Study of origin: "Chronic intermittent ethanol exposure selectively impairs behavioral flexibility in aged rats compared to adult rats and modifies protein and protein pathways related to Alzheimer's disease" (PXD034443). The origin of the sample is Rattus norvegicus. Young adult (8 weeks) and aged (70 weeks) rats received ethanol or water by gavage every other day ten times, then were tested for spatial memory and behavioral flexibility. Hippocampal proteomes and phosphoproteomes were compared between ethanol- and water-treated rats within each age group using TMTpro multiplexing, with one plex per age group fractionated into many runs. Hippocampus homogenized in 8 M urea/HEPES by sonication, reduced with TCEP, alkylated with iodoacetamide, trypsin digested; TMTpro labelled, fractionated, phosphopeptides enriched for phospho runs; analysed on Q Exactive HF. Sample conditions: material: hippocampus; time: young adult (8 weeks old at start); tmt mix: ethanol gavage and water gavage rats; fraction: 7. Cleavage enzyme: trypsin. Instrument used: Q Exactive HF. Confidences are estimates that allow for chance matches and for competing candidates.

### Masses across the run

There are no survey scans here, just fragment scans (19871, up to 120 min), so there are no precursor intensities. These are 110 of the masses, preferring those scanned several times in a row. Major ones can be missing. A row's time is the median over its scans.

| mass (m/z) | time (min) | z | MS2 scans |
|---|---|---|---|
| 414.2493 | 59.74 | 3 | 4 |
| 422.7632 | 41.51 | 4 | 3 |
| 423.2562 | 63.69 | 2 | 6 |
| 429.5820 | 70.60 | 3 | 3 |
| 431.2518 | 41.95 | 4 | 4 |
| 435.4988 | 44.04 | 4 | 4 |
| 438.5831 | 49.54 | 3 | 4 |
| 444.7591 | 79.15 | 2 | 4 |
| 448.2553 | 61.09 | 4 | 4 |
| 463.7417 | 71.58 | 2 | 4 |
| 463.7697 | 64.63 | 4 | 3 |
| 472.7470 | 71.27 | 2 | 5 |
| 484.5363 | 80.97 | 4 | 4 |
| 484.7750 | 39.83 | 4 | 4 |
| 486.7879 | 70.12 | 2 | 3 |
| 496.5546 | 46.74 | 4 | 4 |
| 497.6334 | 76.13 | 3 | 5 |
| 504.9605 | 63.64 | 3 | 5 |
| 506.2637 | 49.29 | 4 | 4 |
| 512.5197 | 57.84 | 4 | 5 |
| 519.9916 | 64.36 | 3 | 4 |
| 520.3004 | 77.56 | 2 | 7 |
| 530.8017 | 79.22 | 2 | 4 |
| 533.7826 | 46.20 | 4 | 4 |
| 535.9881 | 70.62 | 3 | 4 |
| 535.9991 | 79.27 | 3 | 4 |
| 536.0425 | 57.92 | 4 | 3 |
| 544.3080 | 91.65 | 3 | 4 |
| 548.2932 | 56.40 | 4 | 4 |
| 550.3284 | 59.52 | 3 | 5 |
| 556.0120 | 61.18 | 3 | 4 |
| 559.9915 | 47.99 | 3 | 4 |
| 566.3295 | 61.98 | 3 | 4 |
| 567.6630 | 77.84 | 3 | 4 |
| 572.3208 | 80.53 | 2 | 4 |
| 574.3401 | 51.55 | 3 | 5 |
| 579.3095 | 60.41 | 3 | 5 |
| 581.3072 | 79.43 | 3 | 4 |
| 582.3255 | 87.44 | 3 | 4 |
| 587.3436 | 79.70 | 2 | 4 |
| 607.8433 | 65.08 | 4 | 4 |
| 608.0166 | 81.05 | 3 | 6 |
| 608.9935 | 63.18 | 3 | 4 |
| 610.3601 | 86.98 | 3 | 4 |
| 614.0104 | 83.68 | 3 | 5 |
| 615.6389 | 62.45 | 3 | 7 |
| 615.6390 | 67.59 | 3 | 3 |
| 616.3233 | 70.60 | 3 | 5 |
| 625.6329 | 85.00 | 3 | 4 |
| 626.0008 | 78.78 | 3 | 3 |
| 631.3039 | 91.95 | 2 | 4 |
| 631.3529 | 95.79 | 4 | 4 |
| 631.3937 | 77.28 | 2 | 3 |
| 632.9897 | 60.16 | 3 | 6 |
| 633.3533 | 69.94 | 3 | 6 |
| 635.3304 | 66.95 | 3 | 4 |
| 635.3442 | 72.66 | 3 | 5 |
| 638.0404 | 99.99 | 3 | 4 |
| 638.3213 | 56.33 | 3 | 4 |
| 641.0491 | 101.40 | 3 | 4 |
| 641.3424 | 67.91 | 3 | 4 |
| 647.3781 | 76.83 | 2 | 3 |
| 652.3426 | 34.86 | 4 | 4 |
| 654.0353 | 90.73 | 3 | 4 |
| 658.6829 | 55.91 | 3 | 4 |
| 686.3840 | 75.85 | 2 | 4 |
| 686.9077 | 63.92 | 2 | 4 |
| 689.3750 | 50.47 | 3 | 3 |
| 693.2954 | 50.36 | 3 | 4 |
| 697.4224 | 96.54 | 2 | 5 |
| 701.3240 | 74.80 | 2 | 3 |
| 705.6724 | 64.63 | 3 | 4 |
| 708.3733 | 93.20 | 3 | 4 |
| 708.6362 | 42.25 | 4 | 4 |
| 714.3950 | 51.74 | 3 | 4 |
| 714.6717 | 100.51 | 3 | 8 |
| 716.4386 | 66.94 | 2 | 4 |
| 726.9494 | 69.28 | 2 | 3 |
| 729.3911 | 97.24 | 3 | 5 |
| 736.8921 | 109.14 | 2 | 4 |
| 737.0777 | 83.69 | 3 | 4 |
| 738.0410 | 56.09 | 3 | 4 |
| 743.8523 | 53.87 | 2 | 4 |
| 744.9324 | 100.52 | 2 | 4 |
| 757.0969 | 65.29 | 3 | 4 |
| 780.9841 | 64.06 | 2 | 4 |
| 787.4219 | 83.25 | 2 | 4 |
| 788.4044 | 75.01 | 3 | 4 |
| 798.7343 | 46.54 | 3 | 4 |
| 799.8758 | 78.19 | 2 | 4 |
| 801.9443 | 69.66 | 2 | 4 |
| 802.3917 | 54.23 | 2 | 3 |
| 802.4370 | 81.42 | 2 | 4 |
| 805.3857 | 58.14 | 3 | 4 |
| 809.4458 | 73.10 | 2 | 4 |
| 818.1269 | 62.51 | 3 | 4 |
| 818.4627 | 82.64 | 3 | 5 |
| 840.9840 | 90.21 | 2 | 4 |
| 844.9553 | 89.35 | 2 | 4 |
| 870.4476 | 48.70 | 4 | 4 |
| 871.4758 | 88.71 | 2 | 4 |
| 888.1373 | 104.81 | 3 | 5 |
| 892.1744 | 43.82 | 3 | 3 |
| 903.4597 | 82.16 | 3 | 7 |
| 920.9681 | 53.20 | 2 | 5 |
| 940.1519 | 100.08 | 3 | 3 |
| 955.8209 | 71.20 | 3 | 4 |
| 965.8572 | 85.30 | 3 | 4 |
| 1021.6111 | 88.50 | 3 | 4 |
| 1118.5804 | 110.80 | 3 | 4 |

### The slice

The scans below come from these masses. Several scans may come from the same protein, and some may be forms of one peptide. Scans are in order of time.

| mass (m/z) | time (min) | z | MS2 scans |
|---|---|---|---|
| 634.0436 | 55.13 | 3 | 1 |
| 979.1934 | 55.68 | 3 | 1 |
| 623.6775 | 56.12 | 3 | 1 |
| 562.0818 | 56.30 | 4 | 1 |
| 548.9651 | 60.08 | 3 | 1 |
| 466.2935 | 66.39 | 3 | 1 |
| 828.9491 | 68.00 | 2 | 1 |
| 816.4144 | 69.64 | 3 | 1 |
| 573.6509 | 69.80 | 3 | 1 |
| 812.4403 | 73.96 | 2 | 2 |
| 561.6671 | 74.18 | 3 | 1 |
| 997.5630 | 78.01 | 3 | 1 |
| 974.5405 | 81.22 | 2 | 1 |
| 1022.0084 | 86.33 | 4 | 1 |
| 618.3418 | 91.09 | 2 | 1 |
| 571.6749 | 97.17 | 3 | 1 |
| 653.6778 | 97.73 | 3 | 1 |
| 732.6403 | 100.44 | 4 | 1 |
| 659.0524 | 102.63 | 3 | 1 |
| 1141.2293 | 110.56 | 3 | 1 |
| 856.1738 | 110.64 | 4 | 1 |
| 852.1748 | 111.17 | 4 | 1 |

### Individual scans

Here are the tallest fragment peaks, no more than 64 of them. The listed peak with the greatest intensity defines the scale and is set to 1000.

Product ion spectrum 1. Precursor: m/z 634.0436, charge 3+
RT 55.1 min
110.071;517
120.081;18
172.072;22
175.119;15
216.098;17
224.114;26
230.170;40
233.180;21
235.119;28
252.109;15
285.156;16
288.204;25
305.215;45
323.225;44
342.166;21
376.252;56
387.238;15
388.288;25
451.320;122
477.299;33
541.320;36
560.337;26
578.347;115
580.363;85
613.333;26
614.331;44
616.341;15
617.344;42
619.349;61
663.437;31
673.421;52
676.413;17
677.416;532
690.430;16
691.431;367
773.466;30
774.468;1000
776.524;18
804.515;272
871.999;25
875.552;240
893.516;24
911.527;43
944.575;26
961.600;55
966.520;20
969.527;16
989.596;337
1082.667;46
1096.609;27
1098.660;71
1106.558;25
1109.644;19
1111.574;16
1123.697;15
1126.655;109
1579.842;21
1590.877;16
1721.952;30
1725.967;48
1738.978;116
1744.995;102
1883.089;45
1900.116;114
Interpreted peaks:
451.320 y1
580.363 y2
677.416 y3
774.468 y4
911.527 y5
1096.609 y7
376.252 b1
477.299 b2
578.347 b3
691.431 b4
804.515 b5
875.552 b6
989.596 b7
1126.655 b8
893.516 y5-H2O
560.337 b3-H2O
673.421 b4-H2O
663.437 a4
776.524 a5
961.600 a7
1098.660 a8
1900.116 precursor
224.114 NH-CO internal
235.119 HP internal
252.109 NH internal
110.071 immonium H
305.215 intact tag
Candidate sequences:
1) (tmtpro)-ATTLIANHPPEK(tmtpro) | 0.99
From: Arylsulfatase B (Arsb, P50430)

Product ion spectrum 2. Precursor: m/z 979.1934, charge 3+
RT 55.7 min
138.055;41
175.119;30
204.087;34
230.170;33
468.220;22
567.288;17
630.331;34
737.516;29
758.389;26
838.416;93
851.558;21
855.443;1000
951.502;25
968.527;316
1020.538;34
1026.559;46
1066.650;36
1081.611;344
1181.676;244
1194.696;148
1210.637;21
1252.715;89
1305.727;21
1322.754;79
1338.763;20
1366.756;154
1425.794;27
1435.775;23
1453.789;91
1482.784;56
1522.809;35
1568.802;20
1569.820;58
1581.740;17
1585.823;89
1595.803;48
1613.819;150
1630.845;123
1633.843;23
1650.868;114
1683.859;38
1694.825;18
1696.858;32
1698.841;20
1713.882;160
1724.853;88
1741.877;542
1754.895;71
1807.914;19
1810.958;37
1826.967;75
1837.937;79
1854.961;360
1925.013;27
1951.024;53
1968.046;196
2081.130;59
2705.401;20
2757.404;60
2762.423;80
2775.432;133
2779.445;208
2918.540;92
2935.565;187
Interpreted peaks:
175.119 y1
630.331 y5
758.389 y6
855.443 y7
968.527 y8
1081.611 y9
1194.696 y10
1322.754 y11
1482.784 y12
1569.820 y13
1683.859 y14
1754.895 y15
737.516 b1
851.558 b2
1066.650 b4
1181.676 b5
1252.715 b6
1366.756 b7
1453.789 b8
1613.819 b9
1741.877 b10
1854.961 b11
1968.046 b12
2081.130 b13
1210.637 b16++
838.416 y7-NH3
951.502 y8-NH3
1305.727 y11-NH3
1435.775 b8-H2O
1595.803 b9-H2O
1724.853 b10-NH3
1837.937 b11-NH3
1951.024 b12-NH3
1338.763 a7
1425.794 a8
1585.823 a9
1713.882 a10
1826.967 a11
2935.565 precursor
468.220 PQNQ internal
567.288 PQNQV internal
Candidate sequences:
1) (tmtpro)-K(tmtpro)NTNDANSC(cam)QIIIPQNQVNR | 0.99
From: Rab GDP dissociation inhibitor alpha (Gdi1, P50398) (or a close relative)

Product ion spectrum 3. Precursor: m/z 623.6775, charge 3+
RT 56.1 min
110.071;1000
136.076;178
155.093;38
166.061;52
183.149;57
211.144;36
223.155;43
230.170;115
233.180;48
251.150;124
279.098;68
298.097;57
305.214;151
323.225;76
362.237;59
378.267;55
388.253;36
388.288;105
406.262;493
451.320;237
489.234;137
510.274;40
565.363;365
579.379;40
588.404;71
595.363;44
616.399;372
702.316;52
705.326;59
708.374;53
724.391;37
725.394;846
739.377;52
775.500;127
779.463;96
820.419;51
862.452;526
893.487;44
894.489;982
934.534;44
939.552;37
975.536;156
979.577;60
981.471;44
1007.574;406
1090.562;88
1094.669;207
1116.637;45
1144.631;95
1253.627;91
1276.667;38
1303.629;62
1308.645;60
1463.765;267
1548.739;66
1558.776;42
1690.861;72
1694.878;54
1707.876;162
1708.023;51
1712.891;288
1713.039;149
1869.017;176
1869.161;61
Interpreted peaks:
451.320 y1
565.363 y2
725.394 y3
862.452 y4
975.536 y5
1090.562 y6
1253.627 y7
1463.765 y9
406.262 b1
616.399 b3
779.463 b4
894.489 b5
1007.574 b6
1144.631 b7
708.374 y3-NH3
378.267 a1
588.404 a3
979.577 a6
1116.637 a7
1869.017 precursor
183.149 PI-CO internal
211.144 PI internal
223.155 LH-CO internal
251.150 LH internal
279.098 YD internal
298.097 HC(cam) internal
489.234 PIYD internal
739.377 PIYDLH internal
110.071 immonium H
136.076 immonium Y
305.214 intact tag
Candidate sequences:
1) (tmtpro)-TPIYDLHC(cam)NK(tmtpro) | 0.99
From: BCAS3 microtubule associated cell migration factor (Bcas3, A0A8I6GK77)

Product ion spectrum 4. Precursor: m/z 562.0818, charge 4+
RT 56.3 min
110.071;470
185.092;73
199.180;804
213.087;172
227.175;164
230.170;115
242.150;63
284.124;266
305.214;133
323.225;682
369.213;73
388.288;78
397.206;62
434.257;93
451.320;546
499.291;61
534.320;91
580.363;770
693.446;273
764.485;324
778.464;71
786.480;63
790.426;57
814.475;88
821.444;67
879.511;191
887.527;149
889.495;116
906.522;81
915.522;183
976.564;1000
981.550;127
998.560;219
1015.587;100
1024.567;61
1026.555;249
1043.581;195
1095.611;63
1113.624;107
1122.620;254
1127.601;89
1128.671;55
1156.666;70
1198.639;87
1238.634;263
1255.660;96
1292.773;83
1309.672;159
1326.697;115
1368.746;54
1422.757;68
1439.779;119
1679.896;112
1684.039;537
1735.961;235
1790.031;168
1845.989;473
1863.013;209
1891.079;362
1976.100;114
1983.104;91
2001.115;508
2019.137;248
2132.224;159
Interpreted peaks:
451.320 y1
580.363 y2
693.446 y3
764.485 y4
879.511 y5
976.564 y6
1113.624 y7
1095.611 y7-H2O
284.124 PDA internal
397.206 PDAI internal
110.071 immonium H
305.214 intact tag
Candidate sequences:
1) (tmtpro)-LLQTSVSVHPDAIEK(tmtpro) | 0.99
From: ELMO domain containing 1 (Elmod1, A0A8I6GJG9)

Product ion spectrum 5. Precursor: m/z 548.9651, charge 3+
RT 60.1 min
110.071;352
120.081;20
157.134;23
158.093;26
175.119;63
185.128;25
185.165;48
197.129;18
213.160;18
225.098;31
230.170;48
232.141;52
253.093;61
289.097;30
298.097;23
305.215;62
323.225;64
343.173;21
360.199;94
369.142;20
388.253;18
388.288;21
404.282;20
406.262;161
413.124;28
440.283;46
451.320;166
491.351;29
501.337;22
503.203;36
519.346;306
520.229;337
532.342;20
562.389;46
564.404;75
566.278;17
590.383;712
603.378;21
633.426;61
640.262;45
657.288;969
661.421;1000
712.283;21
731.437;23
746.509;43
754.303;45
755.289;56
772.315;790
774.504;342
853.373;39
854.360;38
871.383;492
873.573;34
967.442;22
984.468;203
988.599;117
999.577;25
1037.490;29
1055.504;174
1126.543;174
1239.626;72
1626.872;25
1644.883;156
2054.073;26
Interpreted peaks:
175.119 y1
232.141 y2
360.199 y3
520.229 y4
657.288 y5
772.315 y6
871.383 y7
984.468 y8
1055.504 y9
1126.543 y10
1239.626 y11
406.262 b1
519.346 b2
590.383 b3
661.421 b4
774.504 b5
873.573 b6
988.599 b7
158.093 y1-NH3
343.173 y3-NH3
503.203 y4-NH3
640.262 y5-NH3
754.303 y6-H2O
755.289 y6-NH3
853.373 y7-H2O
854.360 y7-NH3
967.442 y8-NH3
1037.490 y9-H2O
501.337 b2-H2O
491.351 a2
562.389 a3
633.426 a4
746.509 a5
1644.883 precursor
157.134 LA-CO internal
185.128 LA internal
185.165 LV-CO internal
213.160 LV internal
225.098 DH-CO internal
253.093 DH internal
289.097 C(cam)Q internal
298.097 HC(cam) internal
413.124 DHC(cam) internal
110.071 immonium H
305.215 intact tag
Candidate sequences:
1) (tmtpro)-TLAALVDHC(cam)QGR | 0.99
From: Tubulin gamma complex component 3 (Tubgcp3, A0A8I6GLP6)

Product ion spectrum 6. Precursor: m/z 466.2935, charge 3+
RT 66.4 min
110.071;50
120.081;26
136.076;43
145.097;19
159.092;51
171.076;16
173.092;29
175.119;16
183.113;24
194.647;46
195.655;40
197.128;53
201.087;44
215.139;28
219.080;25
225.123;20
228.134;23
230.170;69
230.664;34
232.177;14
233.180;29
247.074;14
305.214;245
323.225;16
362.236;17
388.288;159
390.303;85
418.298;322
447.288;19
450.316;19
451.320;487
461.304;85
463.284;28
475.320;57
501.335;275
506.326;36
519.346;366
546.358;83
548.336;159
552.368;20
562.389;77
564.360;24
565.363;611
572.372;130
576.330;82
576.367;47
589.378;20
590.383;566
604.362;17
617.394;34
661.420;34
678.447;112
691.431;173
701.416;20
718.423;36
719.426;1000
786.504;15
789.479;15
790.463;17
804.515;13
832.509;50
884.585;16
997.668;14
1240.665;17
Interpreted peaks:
451.320 y1
565.363 y2
678.447 y3
418.298 b1
519.346 b2
590.383 b3
719.426 b4
832.509 b5
548.336 y2-NH3
661.420 y3-NH3
789.479 y4-H2O
790.463 y4-NH3
501.335 b2-H2O
572.372 b3-H2O
701.416 b4-H2O
390.303 a1
562.389 a3
691.431 a4
804.515 a5
145.097 TA-CO internal
173.092 TA internal
201.087 AE internal
228.134 LN internal
305.214 intact tag
Candidate sequences:
1) (tmtpro)-ITAELNK(tmtpro) | 0.99
From: MTCL family member 3 (Mtcl3, A0ABK0L8H3)

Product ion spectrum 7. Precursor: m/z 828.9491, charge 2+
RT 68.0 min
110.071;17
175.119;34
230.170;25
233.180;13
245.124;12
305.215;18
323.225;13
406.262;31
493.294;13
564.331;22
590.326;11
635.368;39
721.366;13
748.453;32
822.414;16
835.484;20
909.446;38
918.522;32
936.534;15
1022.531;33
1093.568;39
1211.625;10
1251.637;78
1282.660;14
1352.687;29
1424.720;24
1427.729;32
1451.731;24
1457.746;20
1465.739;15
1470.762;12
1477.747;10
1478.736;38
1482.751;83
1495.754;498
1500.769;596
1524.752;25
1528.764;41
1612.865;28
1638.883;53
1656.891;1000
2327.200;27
Interpreted peaks:
175.119 y1
590.326 y6
721.366 y7
822.414 y8
909.446 y9
1022.531 y10
1093.568 y11
1251.637 y13
406.262 b1
493.294 b2
564.331 b3
635.368 b4
748.453 b5
835.484 b6
936.534 b7
1211.625 b10
1282.660 b11
245.124 y2-NH3
918.522 b7-H2O
1656.891 precursor
305.215 intact tag
Candidate sequences:
1) (tmtpro)-TSAALSTMGSAISR | 0.99
From: Tumor protein D54 (Tpd52l2, Q6PCT3)

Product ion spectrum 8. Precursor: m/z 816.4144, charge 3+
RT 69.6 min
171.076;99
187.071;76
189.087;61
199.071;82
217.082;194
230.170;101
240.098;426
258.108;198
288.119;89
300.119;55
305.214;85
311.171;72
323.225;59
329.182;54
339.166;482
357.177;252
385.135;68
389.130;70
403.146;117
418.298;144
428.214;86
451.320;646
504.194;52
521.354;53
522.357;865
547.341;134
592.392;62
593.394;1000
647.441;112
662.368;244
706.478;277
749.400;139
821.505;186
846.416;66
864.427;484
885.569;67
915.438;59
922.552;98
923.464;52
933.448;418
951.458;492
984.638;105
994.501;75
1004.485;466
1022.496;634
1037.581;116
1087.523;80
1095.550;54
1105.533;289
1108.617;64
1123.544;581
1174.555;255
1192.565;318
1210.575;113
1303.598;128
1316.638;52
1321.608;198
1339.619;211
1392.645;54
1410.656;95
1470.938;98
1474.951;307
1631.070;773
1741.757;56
Interpreted peaks:
451.320 y1
522.357 y2
593.394 y3
706.478 y4
821.505 y5
922.552 y6
1037.581 y7
1108.617 y8
418.298 b1
547.341 b2
662.368 b3
749.400 b4
864.427 b5
951.458 b6
1022.496 b7
1123.544 b8
1210.575 b9
1339.619 b10
1410.656 b11
1741.757 b14
846.416 b5-H2O
933.448 b6-H2O
1004.485 b7-H2O
1105.533 b8-H2O
1192.565 b9-H2O
1321.608 b10-H2O
1392.645 b11-H2O
923.464 a6
994.501 a7
1095.550 a8
171.076 TS-H2O internal
187.071 AD internal
189.087 TS internal
199.071 SE-H2O internal
217.082 SE internal
288.119 SEA internal
403.146 SEAD internal
305.214 intact tag
Candidate sequences:
1) (tmtpro)-LEDSDSATSEADTDIAAK(tmtpro) | 0.99
From: Centrosomal protein of 41 kDa (Cep41, Q4KM37)

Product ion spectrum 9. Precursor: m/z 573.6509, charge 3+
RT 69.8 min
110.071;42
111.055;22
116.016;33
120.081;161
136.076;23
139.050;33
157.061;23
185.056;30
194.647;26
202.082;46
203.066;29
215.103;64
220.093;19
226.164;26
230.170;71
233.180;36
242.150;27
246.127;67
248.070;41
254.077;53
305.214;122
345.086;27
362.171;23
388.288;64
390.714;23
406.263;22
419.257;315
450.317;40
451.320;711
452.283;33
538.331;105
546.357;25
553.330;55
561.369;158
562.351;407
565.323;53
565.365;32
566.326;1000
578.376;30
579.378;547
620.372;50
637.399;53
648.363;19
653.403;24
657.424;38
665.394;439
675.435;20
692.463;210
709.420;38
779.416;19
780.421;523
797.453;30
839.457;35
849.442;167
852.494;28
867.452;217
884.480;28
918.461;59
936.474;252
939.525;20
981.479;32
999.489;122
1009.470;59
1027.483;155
Interpreted peaks:
451.320 y1
226.164 y1++
579.378 y2
692.463 y3
852.494 y4
939.525 y5
419.257 b1
566.326 b2
665.394 b3
780.421 b4
867.452 b5
1027.483 b6
561.369 y2-H2O
562.351 y2-NH3
675.435 y3-NH3
648.363 b3-NH3
849.442 b5-H2O
1009.470 b6-H2O
538.331 a2
637.399 a3
839.457 a5
999.489 a6
185.056 DS-H2O internal
203.066 DS internal
215.103 VD internal
242.150 LQ internal
248.070 SC(cam) internal
362.171 FVD internal
120.081 immonium F
305.214 intact tag
Candidate sequences:
1) (tmtpro)-NFVDSC(cam)LQK(tmtpro) | 0.99
From: Serine/threonine-protein kinase TAO2 (Taok2, Q9JLS3) (or a close relative)

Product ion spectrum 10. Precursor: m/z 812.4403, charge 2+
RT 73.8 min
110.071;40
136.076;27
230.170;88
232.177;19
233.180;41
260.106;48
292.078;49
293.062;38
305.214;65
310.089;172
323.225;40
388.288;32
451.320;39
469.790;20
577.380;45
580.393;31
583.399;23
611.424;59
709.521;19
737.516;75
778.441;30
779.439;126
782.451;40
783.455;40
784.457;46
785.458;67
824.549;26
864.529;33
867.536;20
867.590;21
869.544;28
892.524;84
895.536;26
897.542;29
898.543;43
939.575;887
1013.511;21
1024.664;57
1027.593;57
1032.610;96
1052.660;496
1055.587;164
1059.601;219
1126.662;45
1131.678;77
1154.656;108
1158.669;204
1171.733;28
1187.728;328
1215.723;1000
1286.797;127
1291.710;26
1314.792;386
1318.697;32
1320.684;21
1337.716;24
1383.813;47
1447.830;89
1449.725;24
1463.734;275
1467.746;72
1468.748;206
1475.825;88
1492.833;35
Interpreted peaks:
310.089 y2
737.516 b1
824.549 b2
939.575 b3
1052.660 b4
1215.723 b5
1314.792 b6
292.078 y2-H2O
709.521 a1
1024.664 a4
1187.728 a5
1286.797 a6
260.106 VC(cam) internal
136.076 immonium Y
305.214 intact tag
Candidate sequences:
1) (tmtpro)-K(tmtpro)SDIYVC(cam)M | 0.98
From: Rab GDP dissociation inhibitor alpha (Gdi1, P50398) (or a close relative)

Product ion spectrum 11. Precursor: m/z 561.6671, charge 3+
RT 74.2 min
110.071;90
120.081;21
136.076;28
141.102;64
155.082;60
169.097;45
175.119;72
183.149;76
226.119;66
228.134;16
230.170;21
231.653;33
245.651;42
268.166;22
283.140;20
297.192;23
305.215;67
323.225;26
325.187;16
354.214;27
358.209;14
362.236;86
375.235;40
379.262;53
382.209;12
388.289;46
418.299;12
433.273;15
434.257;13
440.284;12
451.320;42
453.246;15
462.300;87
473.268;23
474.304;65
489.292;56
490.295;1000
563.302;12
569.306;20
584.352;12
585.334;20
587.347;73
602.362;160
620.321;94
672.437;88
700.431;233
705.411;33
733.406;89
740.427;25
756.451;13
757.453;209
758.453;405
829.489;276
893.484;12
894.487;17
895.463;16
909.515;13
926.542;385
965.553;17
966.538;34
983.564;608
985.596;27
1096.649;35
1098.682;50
Interpreted peaks:
175.119 y1
375.235 y3
474.304 y4
602.362 y5
758.453 y7
829.489 y8
926.542 y9
983.564 y10
1096.649 y11
362.236 b1
490.295 b2
587.347 b3
700.431 b4
757.453 b5
358.209 y3-NH3
584.352 y5-H2O
585.334 y5-NH3
909.515 y9-NH3
966.538 y10-NH3
473.268 b2-NH3
740.427 b5-NH3
462.300 a2
672.437 a4
141.102 PA-CO internal
155.082 GP internal
169.097 PA internal
226.119 QP internal
228.134 VQ internal
268.166 PLG internal
283.140 GPAG internal
325.187 PAGV internal
453.246 PAGVQ internal
305.215 intact tag
Candidate sequences:
1) (tmtpro)-GQPLGPAGVQVSLR | 0.99
From: Nodal modulator 1 (Nomo1, D3ZSA9)

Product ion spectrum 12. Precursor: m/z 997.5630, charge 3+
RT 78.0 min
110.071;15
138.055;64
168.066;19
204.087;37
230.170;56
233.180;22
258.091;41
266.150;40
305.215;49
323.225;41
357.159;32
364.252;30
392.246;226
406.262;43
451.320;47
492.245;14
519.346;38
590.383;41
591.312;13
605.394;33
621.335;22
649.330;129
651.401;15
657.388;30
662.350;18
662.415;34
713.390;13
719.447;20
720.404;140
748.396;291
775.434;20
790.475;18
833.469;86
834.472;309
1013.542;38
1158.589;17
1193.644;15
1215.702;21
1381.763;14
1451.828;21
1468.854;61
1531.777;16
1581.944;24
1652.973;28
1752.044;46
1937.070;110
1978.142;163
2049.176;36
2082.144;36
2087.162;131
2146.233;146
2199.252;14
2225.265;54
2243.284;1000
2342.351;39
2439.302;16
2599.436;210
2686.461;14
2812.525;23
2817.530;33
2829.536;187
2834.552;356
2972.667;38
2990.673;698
Interpreted peaks:
451.320 y1
605.394 y3
662.415 y4
790.475 y6
1215.702 y10
1468.854 y12
1581.944 y13
1652.973 y14
1752.044 y15
1978.142 y17
2049.176 y18
2146.233 y19
2243.284 y20
2342.351 y21
2599.436 y23
392.246 b1
649.330 b3
748.396 b4
1013.542 b7
1193.644 b21++
1451.828 y12-NH3
2225.265 y20-H2O
364.252 a1
621.335 a3
720.404 a4
2990.673 precursor
258.091 PC(cam) internal
266.150 PPA internal
357.159 PC(cam)V internal
492.245 PPAPE internal
591.312 PPAPEV internal
305.215 intact tag
Candidate sequences:
1) (tmtpro)-SPC(cam)VPPAPEVALPRPVTQGAGPGK(tmtpro) | 0.99
From: Phosphatidylinositol 4,5-bisphosphate 5-phosphatase A (Inpp5j, Q9JMC1)

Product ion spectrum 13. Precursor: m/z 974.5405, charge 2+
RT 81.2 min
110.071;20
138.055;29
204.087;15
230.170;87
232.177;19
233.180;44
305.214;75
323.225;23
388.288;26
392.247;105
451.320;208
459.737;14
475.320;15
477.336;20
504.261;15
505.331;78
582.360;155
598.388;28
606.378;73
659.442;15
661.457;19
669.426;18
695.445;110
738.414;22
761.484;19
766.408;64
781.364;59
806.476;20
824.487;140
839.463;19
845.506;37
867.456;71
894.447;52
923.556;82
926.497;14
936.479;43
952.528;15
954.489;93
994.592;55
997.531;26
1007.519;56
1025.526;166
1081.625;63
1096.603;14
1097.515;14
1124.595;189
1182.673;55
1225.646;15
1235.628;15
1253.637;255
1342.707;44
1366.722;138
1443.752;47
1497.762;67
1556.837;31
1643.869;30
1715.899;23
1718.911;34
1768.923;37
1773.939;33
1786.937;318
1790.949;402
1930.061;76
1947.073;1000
Interpreted peaks:
451.320 y1
582.360 y2
695.445 y3
824.487 y4
923.556 y5
994.592 y6
1081.625 y7
1182.673 y8
1342.707 y9
1443.752 y10
1556.837 y11
392.247 b1
505.331 b2
606.378 b3
766.408 b4
867.456 b5
954.489 b6
1025.526 b7
1124.595 b8
1253.637 b9
1366.722 b10
1497.762 b11
806.476 y4-H2O
936.479 b6-H2O
1007.519 b7-H2O
1235.628 b9-H2O
477.336 a2
738.414 a4
839.463 a5
926.497 a6
997.531 a7
1096.603 a8
1225.646 a9
305.214 intact tag
Candidate sequences:
1) (tmtpro)-SLTC(cam)TSAVEIMK(tmtpro) | 0.99
From: Ribosomal protein S6 kinase (Rps6ka5, D3ZY17)

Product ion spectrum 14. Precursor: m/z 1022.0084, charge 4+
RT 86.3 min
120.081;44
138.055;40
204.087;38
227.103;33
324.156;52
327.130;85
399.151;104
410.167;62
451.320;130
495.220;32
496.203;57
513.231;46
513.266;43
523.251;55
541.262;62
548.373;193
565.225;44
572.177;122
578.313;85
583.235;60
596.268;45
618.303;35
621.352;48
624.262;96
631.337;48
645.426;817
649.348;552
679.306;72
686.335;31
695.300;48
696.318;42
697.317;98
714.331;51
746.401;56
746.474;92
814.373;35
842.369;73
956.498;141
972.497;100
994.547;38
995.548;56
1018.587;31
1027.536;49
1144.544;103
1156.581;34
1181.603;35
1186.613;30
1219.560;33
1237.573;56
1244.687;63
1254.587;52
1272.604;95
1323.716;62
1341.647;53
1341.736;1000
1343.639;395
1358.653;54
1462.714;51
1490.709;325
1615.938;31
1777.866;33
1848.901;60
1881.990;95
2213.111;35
Interpreted peaks:
451.320 y1
548.373 y2
645.426 y3
746.474 y4
1018.587 y7
1244.687 y9
1341.736 y10
1881.990 y16
578.313 b3
649.348 b4
746.401 b5
972.497 b7
1144.544 b9
1272.604 b10
1343.639 b11
1490.709 b12
1323.716 y10-H2O
631.337 b4-H2O
1254.587 b10-H2O
621.352 a4
1462.714 a12
227.103 PE internal
324.156 PPE internal
327.130 PGGD internal
399.151 PEGD internal
495.220 PPEGN internal
496.203 PPEGD internal
541.262 PGGDTL internal
596.268 PPEGNT internal
624.262 PPEGDQ internal
120.081 immonium F
Candidate sequences:
1) (tmtpro)-EGSAPPEGDQAFPEGDTTLPGGDTLPPEGNTTPPK(tmtpro) | 0.99
From: CRACD like (Cracdl, A0A8I6AQQ3)

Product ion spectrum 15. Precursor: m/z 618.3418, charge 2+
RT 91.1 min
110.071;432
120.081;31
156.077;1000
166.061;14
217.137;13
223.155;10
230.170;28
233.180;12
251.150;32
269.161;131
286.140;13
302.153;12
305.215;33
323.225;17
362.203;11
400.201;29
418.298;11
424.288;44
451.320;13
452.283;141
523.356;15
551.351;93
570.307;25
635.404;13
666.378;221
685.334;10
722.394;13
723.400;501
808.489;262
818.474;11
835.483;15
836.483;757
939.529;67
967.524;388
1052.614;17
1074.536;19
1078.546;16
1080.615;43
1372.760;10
Interpreted peaks:
156.077 y1
269.161 y2
400.201 y3
570.307 y5
685.334 y6
452.283 b1
551.351 b2
666.378 b3
723.400 b4
836.483 b5
967.524 b6
1080.615 b7
251.150 y2-H2O
818.474 b5-H2O
424.288 a1
523.356 a2
808.489 a5
939.529 a6
1052.614 a7
286.140 DGL internal
302.153 GLM internal
110.071 immonium H
120.081 immonium F
305.215 intact tag
Candidate sequences:
1) (tmtpro)-FVDGLMIH | 0.99
From: Small ribosomal subunit protein uS3 (Rps3, P62909)

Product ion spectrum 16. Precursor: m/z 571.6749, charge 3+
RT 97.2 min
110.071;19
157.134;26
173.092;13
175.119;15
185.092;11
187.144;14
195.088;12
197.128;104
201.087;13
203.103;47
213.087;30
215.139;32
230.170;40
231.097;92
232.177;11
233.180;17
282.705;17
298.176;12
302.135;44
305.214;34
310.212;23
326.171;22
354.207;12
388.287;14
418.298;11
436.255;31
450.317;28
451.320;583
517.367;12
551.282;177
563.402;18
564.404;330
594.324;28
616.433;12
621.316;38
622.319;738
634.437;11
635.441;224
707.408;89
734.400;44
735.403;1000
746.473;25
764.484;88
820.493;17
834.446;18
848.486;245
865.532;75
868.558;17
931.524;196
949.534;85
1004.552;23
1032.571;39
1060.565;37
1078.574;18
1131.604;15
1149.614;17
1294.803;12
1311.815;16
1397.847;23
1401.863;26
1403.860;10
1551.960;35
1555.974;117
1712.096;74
Interpreted peaks:
451.320 y1
564.404 y2
282.705 y2++
635.441 y3
764.484 y4
865.532 y5
436.255 b1
551.282 b2
622.319 b3
735.403 b4
848.486 b5
949.534 b6
1078.574 b7
1149.614 b8
746.473 y4-H2O
931.524 b6-H2O
1060.565 b7-H2O
1131.604 b8-H2O
594.324 a3
707.408 a4
820.493 a5
173.092 EA-CO internal
187.144 LT-CO internal
197.128 LT-H2O internal
201.087 EA internal
203.103 TE-CO internal
213.087 TE-H2O internal
215.139 LT internal
231.097 TE internal
302.135 TEA internal
305.214 intact tag
Candidate sequences:
1) (tmtpro)-MDAILTEAIK(tmtpro) | 0.99
From: Heterochromatin protein 1-binding protein 3 (Hp1bp3, Q6P747)

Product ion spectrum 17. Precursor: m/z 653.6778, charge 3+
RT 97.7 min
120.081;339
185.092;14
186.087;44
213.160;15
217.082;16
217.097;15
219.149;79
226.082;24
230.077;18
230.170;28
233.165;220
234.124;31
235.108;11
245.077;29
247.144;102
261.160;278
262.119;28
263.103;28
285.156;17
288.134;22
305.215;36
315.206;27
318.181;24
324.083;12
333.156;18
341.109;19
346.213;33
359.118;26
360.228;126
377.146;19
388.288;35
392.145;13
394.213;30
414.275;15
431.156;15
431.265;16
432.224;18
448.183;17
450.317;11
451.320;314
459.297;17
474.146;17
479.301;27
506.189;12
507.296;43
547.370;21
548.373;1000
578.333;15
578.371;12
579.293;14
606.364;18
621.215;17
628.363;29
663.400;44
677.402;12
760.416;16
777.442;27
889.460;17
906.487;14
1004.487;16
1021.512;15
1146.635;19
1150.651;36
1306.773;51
Interpreted peaks:
451.320 y1
548.373 y2
663.400 y3
777.442 y4
906.487 y5
1021.512 y6
261.160 b2
360.228 b3
507.296 b4
606.364 b5
677.402 b6
760.416 y4-NH3
889.460 y5-NH3
1004.487 y6-NH3
233.165 a2
479.301 a4
578.371 a5
186.087 AN internal
213.160 LV internal
217.082 DE-CO internal
219.149 VF-CO internal
230.077 ND internal
234.124 NF-CO internal
235.108 FD-CO internal
245.077 DE internal
247.144 VF internal
262.119 NF internal
263.103 FD internal
285.156 VAN internal
318.181 FVA internal
333.156 ANF internal
341.109 DEN-H2O internal
346.213 VFV internal
359.118 DEN internal
377.146 NFD internal
392.145 FDE internal
432.224 FVAN internal
448.183 ANFD internal
459.297 LVFV internal
474.146 DEND internal
506.189 NFDE internal
120.081 immonium F
305.215 intact tag
Candidate sequences:
1) FLVFVANFDENDPK(tmtpro) | 0.99
From: Rab GDP dissociation inhibitor alpha (Gdi1, P50398)

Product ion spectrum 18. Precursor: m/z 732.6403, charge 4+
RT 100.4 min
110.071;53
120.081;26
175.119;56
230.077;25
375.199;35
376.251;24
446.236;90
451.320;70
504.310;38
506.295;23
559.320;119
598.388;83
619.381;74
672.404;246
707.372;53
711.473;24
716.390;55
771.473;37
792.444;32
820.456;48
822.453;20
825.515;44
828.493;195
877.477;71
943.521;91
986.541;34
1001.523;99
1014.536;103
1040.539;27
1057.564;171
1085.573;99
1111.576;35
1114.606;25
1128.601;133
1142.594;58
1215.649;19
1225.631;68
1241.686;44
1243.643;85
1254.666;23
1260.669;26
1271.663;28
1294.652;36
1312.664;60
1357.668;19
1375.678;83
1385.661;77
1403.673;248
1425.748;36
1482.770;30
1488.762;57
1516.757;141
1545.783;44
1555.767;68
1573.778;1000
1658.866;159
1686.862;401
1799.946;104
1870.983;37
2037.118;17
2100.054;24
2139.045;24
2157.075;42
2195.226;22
Interpreted peaks:
175.119 y1
375.199 y3
446.236 y4
559.320 y5
672.404 y6
771.473 y7
828.493 y8
943.521 y9
1057.564 y10
1128.601 y11
1241.686 y12
376.251 b1
707.372 b4
820.456 b5
877.477 b6
1014.536 b7
1085.573 b8
1142.594 b9
1243.643 b10
1403.673 b11
1516.757 b12
1573.778 b13
1686.862 b14
1799.946 b15
1870.983 b16
2100.054 b18
2157.075 b19
1040.539 y10-NH3
1111.576 y11-NH3
1225.631 b10-H2O
1385.661 b11-H2O
1555.767 b13-H2O
986.541 a7
1114.606 a9
1215.649 a10
1375.678 a11
1488.762 a12
1545.783 a13
1658.866 a14
230.077 ND internal
110.071 immonium H
Candidate sequences:
1) (tmtpro)-AMEAIGHAGTC(cam)LGILANDGVLLAAER | 0.99
From: Proteasome subunit alpha type-4 (Psma4, P21670)

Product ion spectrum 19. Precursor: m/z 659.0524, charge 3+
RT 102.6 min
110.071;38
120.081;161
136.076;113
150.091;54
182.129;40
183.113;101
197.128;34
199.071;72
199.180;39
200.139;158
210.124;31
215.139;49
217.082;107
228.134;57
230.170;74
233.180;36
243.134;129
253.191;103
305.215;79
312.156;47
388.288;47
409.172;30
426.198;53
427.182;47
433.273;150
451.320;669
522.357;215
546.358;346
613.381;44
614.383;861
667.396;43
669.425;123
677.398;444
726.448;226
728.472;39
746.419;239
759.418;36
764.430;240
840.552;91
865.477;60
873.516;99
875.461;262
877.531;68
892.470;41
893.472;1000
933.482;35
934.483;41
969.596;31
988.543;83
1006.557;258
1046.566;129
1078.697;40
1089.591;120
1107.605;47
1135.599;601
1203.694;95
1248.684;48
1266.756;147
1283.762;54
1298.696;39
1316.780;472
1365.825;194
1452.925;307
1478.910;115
Interpreted peaks:
451.320 y1
614.383 y2
840.552 y4
969.596 y5
433.273 b1
546.358 b2
677.398 b3
764.430 b4
893.472 b5
1006.557 b6
1135.599 b7
1248.684 b8
746.419 b4-H2O
875.461 b5-H2O
988.543 b6-H2O
865.477 a5
1107.605 a7
199.071 SE-H2O internal
215.139 EL-CO internal
217.082 SE internal
243.134 EL internal
136.076 immonium Y
305.215 intact tag
Candidate sequences:
1) (tmtpro)-QIMSELEILYK(tmtpro) | 0.99
From: Dual specificity mitogen-activated protein kinase kinase 5 (Map2k5, Q62862)

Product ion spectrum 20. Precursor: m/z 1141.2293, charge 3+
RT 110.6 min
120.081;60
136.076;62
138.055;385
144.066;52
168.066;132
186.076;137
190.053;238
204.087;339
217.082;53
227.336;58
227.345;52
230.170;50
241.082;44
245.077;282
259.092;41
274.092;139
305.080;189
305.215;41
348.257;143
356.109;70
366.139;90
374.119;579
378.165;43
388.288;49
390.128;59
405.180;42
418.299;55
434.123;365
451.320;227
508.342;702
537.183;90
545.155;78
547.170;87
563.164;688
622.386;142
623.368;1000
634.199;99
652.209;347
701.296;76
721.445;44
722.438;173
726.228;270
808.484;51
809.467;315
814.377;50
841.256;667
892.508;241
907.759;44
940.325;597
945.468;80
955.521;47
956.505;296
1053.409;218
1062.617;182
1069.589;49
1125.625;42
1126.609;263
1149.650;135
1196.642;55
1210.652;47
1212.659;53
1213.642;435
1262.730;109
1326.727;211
Interpreted peaks:
451.320 y1
508.342 y2
622.386 y3
808.484 y5
955.521 y6
1125.625 y8
1212.659 y9
190.053 b1
305.080 b2
434.123 b3
563.164 b4
726.228 b5
841.256 b6
940.325 b7
1053.409 b8
1126.609 y19-H2O++
241.082 b2-CH4SO
545.155 b4-H2O
217.082 DE-CO internal
245.077 DE internal
259.092 EE internal
356.109 DEE-H2O internal
374.119 DEE internal
378.165 YDV internal
405.180 SGIM(ox) internal
537.183 DEEY internal
136.076 immonium Y
305.215 intact tag
Candidate sequences:
1) (ac)-M(ox)DEEYDVIVLGTGLTEC(cam)ILSGIM(ox)SVNGK(tmtpro) | 0.99
From: Rab GDP dissociation inhibitor alpha (Gdi1, P50398)

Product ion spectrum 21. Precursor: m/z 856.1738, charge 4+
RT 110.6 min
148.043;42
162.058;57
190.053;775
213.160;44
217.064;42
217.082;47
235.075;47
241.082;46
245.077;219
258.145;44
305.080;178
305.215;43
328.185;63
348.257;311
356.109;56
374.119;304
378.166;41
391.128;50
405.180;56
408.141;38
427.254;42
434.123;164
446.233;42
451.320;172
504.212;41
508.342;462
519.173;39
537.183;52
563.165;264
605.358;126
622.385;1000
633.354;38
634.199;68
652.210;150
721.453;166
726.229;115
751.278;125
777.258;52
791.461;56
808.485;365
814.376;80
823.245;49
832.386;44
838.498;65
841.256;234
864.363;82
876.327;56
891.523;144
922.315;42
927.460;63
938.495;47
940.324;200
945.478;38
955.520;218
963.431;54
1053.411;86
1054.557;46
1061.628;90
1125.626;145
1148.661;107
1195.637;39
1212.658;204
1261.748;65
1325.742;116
Same neutral mass as scan 20, at another charge and at about the same time. Recurring here: scan 20's b8, y1, y2, y3, y5, y6, y8 and y9.
Interpreted peaks:
451.320 y1
508.342 y2
622.385 y3
721.453 y4
808.485 y5
955.520 y6
1125.626 y8
1212.658 y9
1325.742 y10
190.053 b1
305.080 b2
434.123 b3
563.165 b4
726.229 b5
841.256 b6
940.324 b7
1053.411 b8
605.358 y3-NH3
791.461 y5-NH3
891.523 y6-CH4SO
938.495 y6-NH3
1061.628 y8-CH4SO
1148.661 y9-CH4SO
1195.637 y9-NH3
1261.748 y10-CH4SO
241.082 b2-CH4SO
777.258 b6-CH4SO
823.245 b6-H2O
876.327 b7-CH4SO
922.315 b7-H2O
162.058 a1
213.160 VI internal
217.064 M(ox)S-H2O internal
217.082 DE-CO internal
235.075 M(ox)S internal
245.077 DE internal
258.145 LSG internal
328.185 DVI internal
356.109 DEE-H2O internal
374.119 DEE internal
378.166 YDV internal
391.128 TEC(cam) internal
405.180 SGIM(ox) internal
408.141 EYD internal
427.254 DVIV internal
504.212 LTEC(cam) internal
537.183 DEEY internal
305.215 intact tag
Candidate sequences:
1) (ac)-M(ox)DEEYDVIVLGTGLTEC(cam)ILSGIM(ox)SVNGK(tmtpro) | 0.99
From: Rab GDP dissociation inhibitor alpha (Gdi1, P50398)

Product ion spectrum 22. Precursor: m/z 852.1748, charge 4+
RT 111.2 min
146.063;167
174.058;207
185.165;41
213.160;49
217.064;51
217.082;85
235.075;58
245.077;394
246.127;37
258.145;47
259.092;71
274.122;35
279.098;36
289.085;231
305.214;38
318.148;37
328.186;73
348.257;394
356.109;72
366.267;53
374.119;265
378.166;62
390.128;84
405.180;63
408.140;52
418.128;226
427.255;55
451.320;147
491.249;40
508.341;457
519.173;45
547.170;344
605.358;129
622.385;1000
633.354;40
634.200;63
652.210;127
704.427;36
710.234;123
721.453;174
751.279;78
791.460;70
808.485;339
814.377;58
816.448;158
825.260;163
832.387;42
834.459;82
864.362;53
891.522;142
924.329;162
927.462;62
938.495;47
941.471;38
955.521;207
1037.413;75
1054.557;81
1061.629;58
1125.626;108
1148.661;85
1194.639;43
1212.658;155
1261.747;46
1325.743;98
Compared with scan 20, the neutral mass is about 16.00 Da lighter. Recurring here: scan 20's y1, y2, y3, y5, y6, y8 and y9. Moved by the same mass: scan 20's b1 to 174.058, b2 to 289.085, b3 to 418.128, b4 to 547.170, b5 to 710.234.
Interpreted peaks:
451.320 y1
508.341 y2
622.385 y3
721.453 y4
808.485 y5
955.521 y6
1125.626 y8
1212.658 y9
1325.743 y10
174.058 b1
289.085 b2
418.128 b3
547.170 b4
710.234 b5
825.260 b6
924.329 b7
1037.413 b8
605.358 y3-NH3
704.427 y4-NH3
791.460 y5-NH3
891.522 y6-CH4SO
938.495 y6-NH3
1061.629 y8-CH4SO
1148.661 y9-CH4SO
1194.639 y9-H2O
1261.747 y10-CH4SO
146.063 a1
519.173 a4
185.165 VI-CO internal
213.160 VI internal
217.064 M(ox)S-H2O internal
217.082 DE-CO internal
235.075 M(ox)S internal
245.077 DE internal
246.127 C(cam)I-CO internal
258.145 LSG internal
259.092 EE internal
274.122 C(cam)I internal
279.098 YD internal
318.148 GIM(ox) internal
328.186 DVI internal
356.109 DEE-H2O internal
374.119 DEE internal
378.166 YDV internal
390.128 EYD-H2O internal
405.180 SGIM(ox) internal
408.140 EYD internal
427.255 DVIV internal
491.249 YDVI internal
305.214 intact tag
Candidate sequences:
1) (ac)-MDEEYDVIVLGTGLTEC(cam)ILSGIM(ox)SVNGK(tmtpro) | 0.99
From: Rab GDP dissociation inhibitor alpha (Gdi1, P50398)

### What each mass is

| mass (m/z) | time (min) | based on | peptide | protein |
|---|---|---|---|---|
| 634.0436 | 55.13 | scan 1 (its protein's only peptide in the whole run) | (tmtpro)-ATTLIANHPPEK(tmtpro) | Arsb (rests on one peptide) |
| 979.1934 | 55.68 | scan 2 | (tmtpro)-K(tmtpro)NTNDANSC(cam)QIIIPQNQVNR | Gdi1 (or a close relative) |
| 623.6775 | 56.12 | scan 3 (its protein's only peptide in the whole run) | (tmtpro)-TPIYDLHC(cam)NK(tmtpro) | Bcas3 (rests on one peptide) |
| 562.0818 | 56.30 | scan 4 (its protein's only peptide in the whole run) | (tmtpro)-LLQTSVSVHPDAIEK(tmtpro) | Elmod1 (rests on one peptide) |
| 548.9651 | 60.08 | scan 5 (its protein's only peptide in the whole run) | (tmtpro)-TLAALVDHC(cam)QGR | Tubgcp3 (rests on one peptide) |
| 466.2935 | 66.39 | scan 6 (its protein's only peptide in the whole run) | (tmtpro)-ITAELNK(tmtpro) | Mtcl3 (rests on one peptide) |
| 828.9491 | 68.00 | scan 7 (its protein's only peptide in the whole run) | (tmtpro)-TSAALSTMGSAISR | Tpd52l2 (rests on one peptide) |
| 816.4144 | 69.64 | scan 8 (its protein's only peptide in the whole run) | (tmtpro)-LEDSDSATSEADTDIAAK(tmtpro) | Cep41 (rests on one peptide) |
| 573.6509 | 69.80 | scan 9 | (tmtpro)-NFVDSC(cam)LQK(tmtpro) | Taok2 (or a close relative) |
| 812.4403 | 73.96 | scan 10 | (tmtpro)-K(tmtpro)SDIYVC(cam)M | Gdi1 (or a close relative) |
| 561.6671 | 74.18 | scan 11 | (tmtpro)-GQPLGPAGVQVSLR | Nomo1 |
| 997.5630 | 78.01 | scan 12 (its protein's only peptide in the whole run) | (tmtpro)-SPC(cam)VPPAPEVALPRPVTQGAGPGK(tmtpro) | Inpp5j (rests on one peptide) |
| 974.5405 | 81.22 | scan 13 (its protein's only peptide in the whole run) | (tmtpro)-SLTC(cam)TSAVEIMK(tmtpro) | Rps6ka5 (rests on one peptide) |
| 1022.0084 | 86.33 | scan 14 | (tmtpro)-EGSAPPEGDQAFPEGDTTLPGGDTLPPEGNTTPPK(tmtpro) | Cracdl |
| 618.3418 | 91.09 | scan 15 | (tmtpro)-FVDGLMIH | Rps3 |
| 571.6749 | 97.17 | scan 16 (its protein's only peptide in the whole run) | (tmtpro)-MDAILTEAIK(tmtpro) | Hp1bp3 (rests on one peptide) |
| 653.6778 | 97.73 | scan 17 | FLVFVANFDENDPK(tmtpro) | Gdi1 |
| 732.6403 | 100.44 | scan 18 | (tmtpro)-AMEAIGHAGTC(cam)LGILANDGVLLAAER | Psma4 |
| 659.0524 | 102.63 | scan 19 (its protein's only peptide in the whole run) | (tmtpro)-QIMSELEILYK(tmtpro) | Map2k5 (rests on one peptide) |
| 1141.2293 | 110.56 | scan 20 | (ac)-M(ox)DEEYDVIVLGTGLTEC(cam)ILSGIM(ox)SVNGK(tmtpro) | Gdi1 |
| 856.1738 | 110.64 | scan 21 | (ac)-M(ox)DEEYDVIVLGTGLTEC(cam)ILSGIM(ox)SVNGK(tmtpro) | Gdi1 |
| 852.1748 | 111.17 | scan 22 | (ac)-MDEEYDVIVLGTGLTEC(cam)ILSGIM(ox)SVNGK(tmtpro) | Gdi1 |

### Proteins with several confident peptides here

- Scans 2, 10, 17, 20, 21 and 22: 4 peptides of Rab GDP dissociation inhibitor alpha (Gdi1, P50398). These scans cover residues 1-28, 143-156 and 309-336 of its 447 residues. 2 of the peptides could also come from a close relative.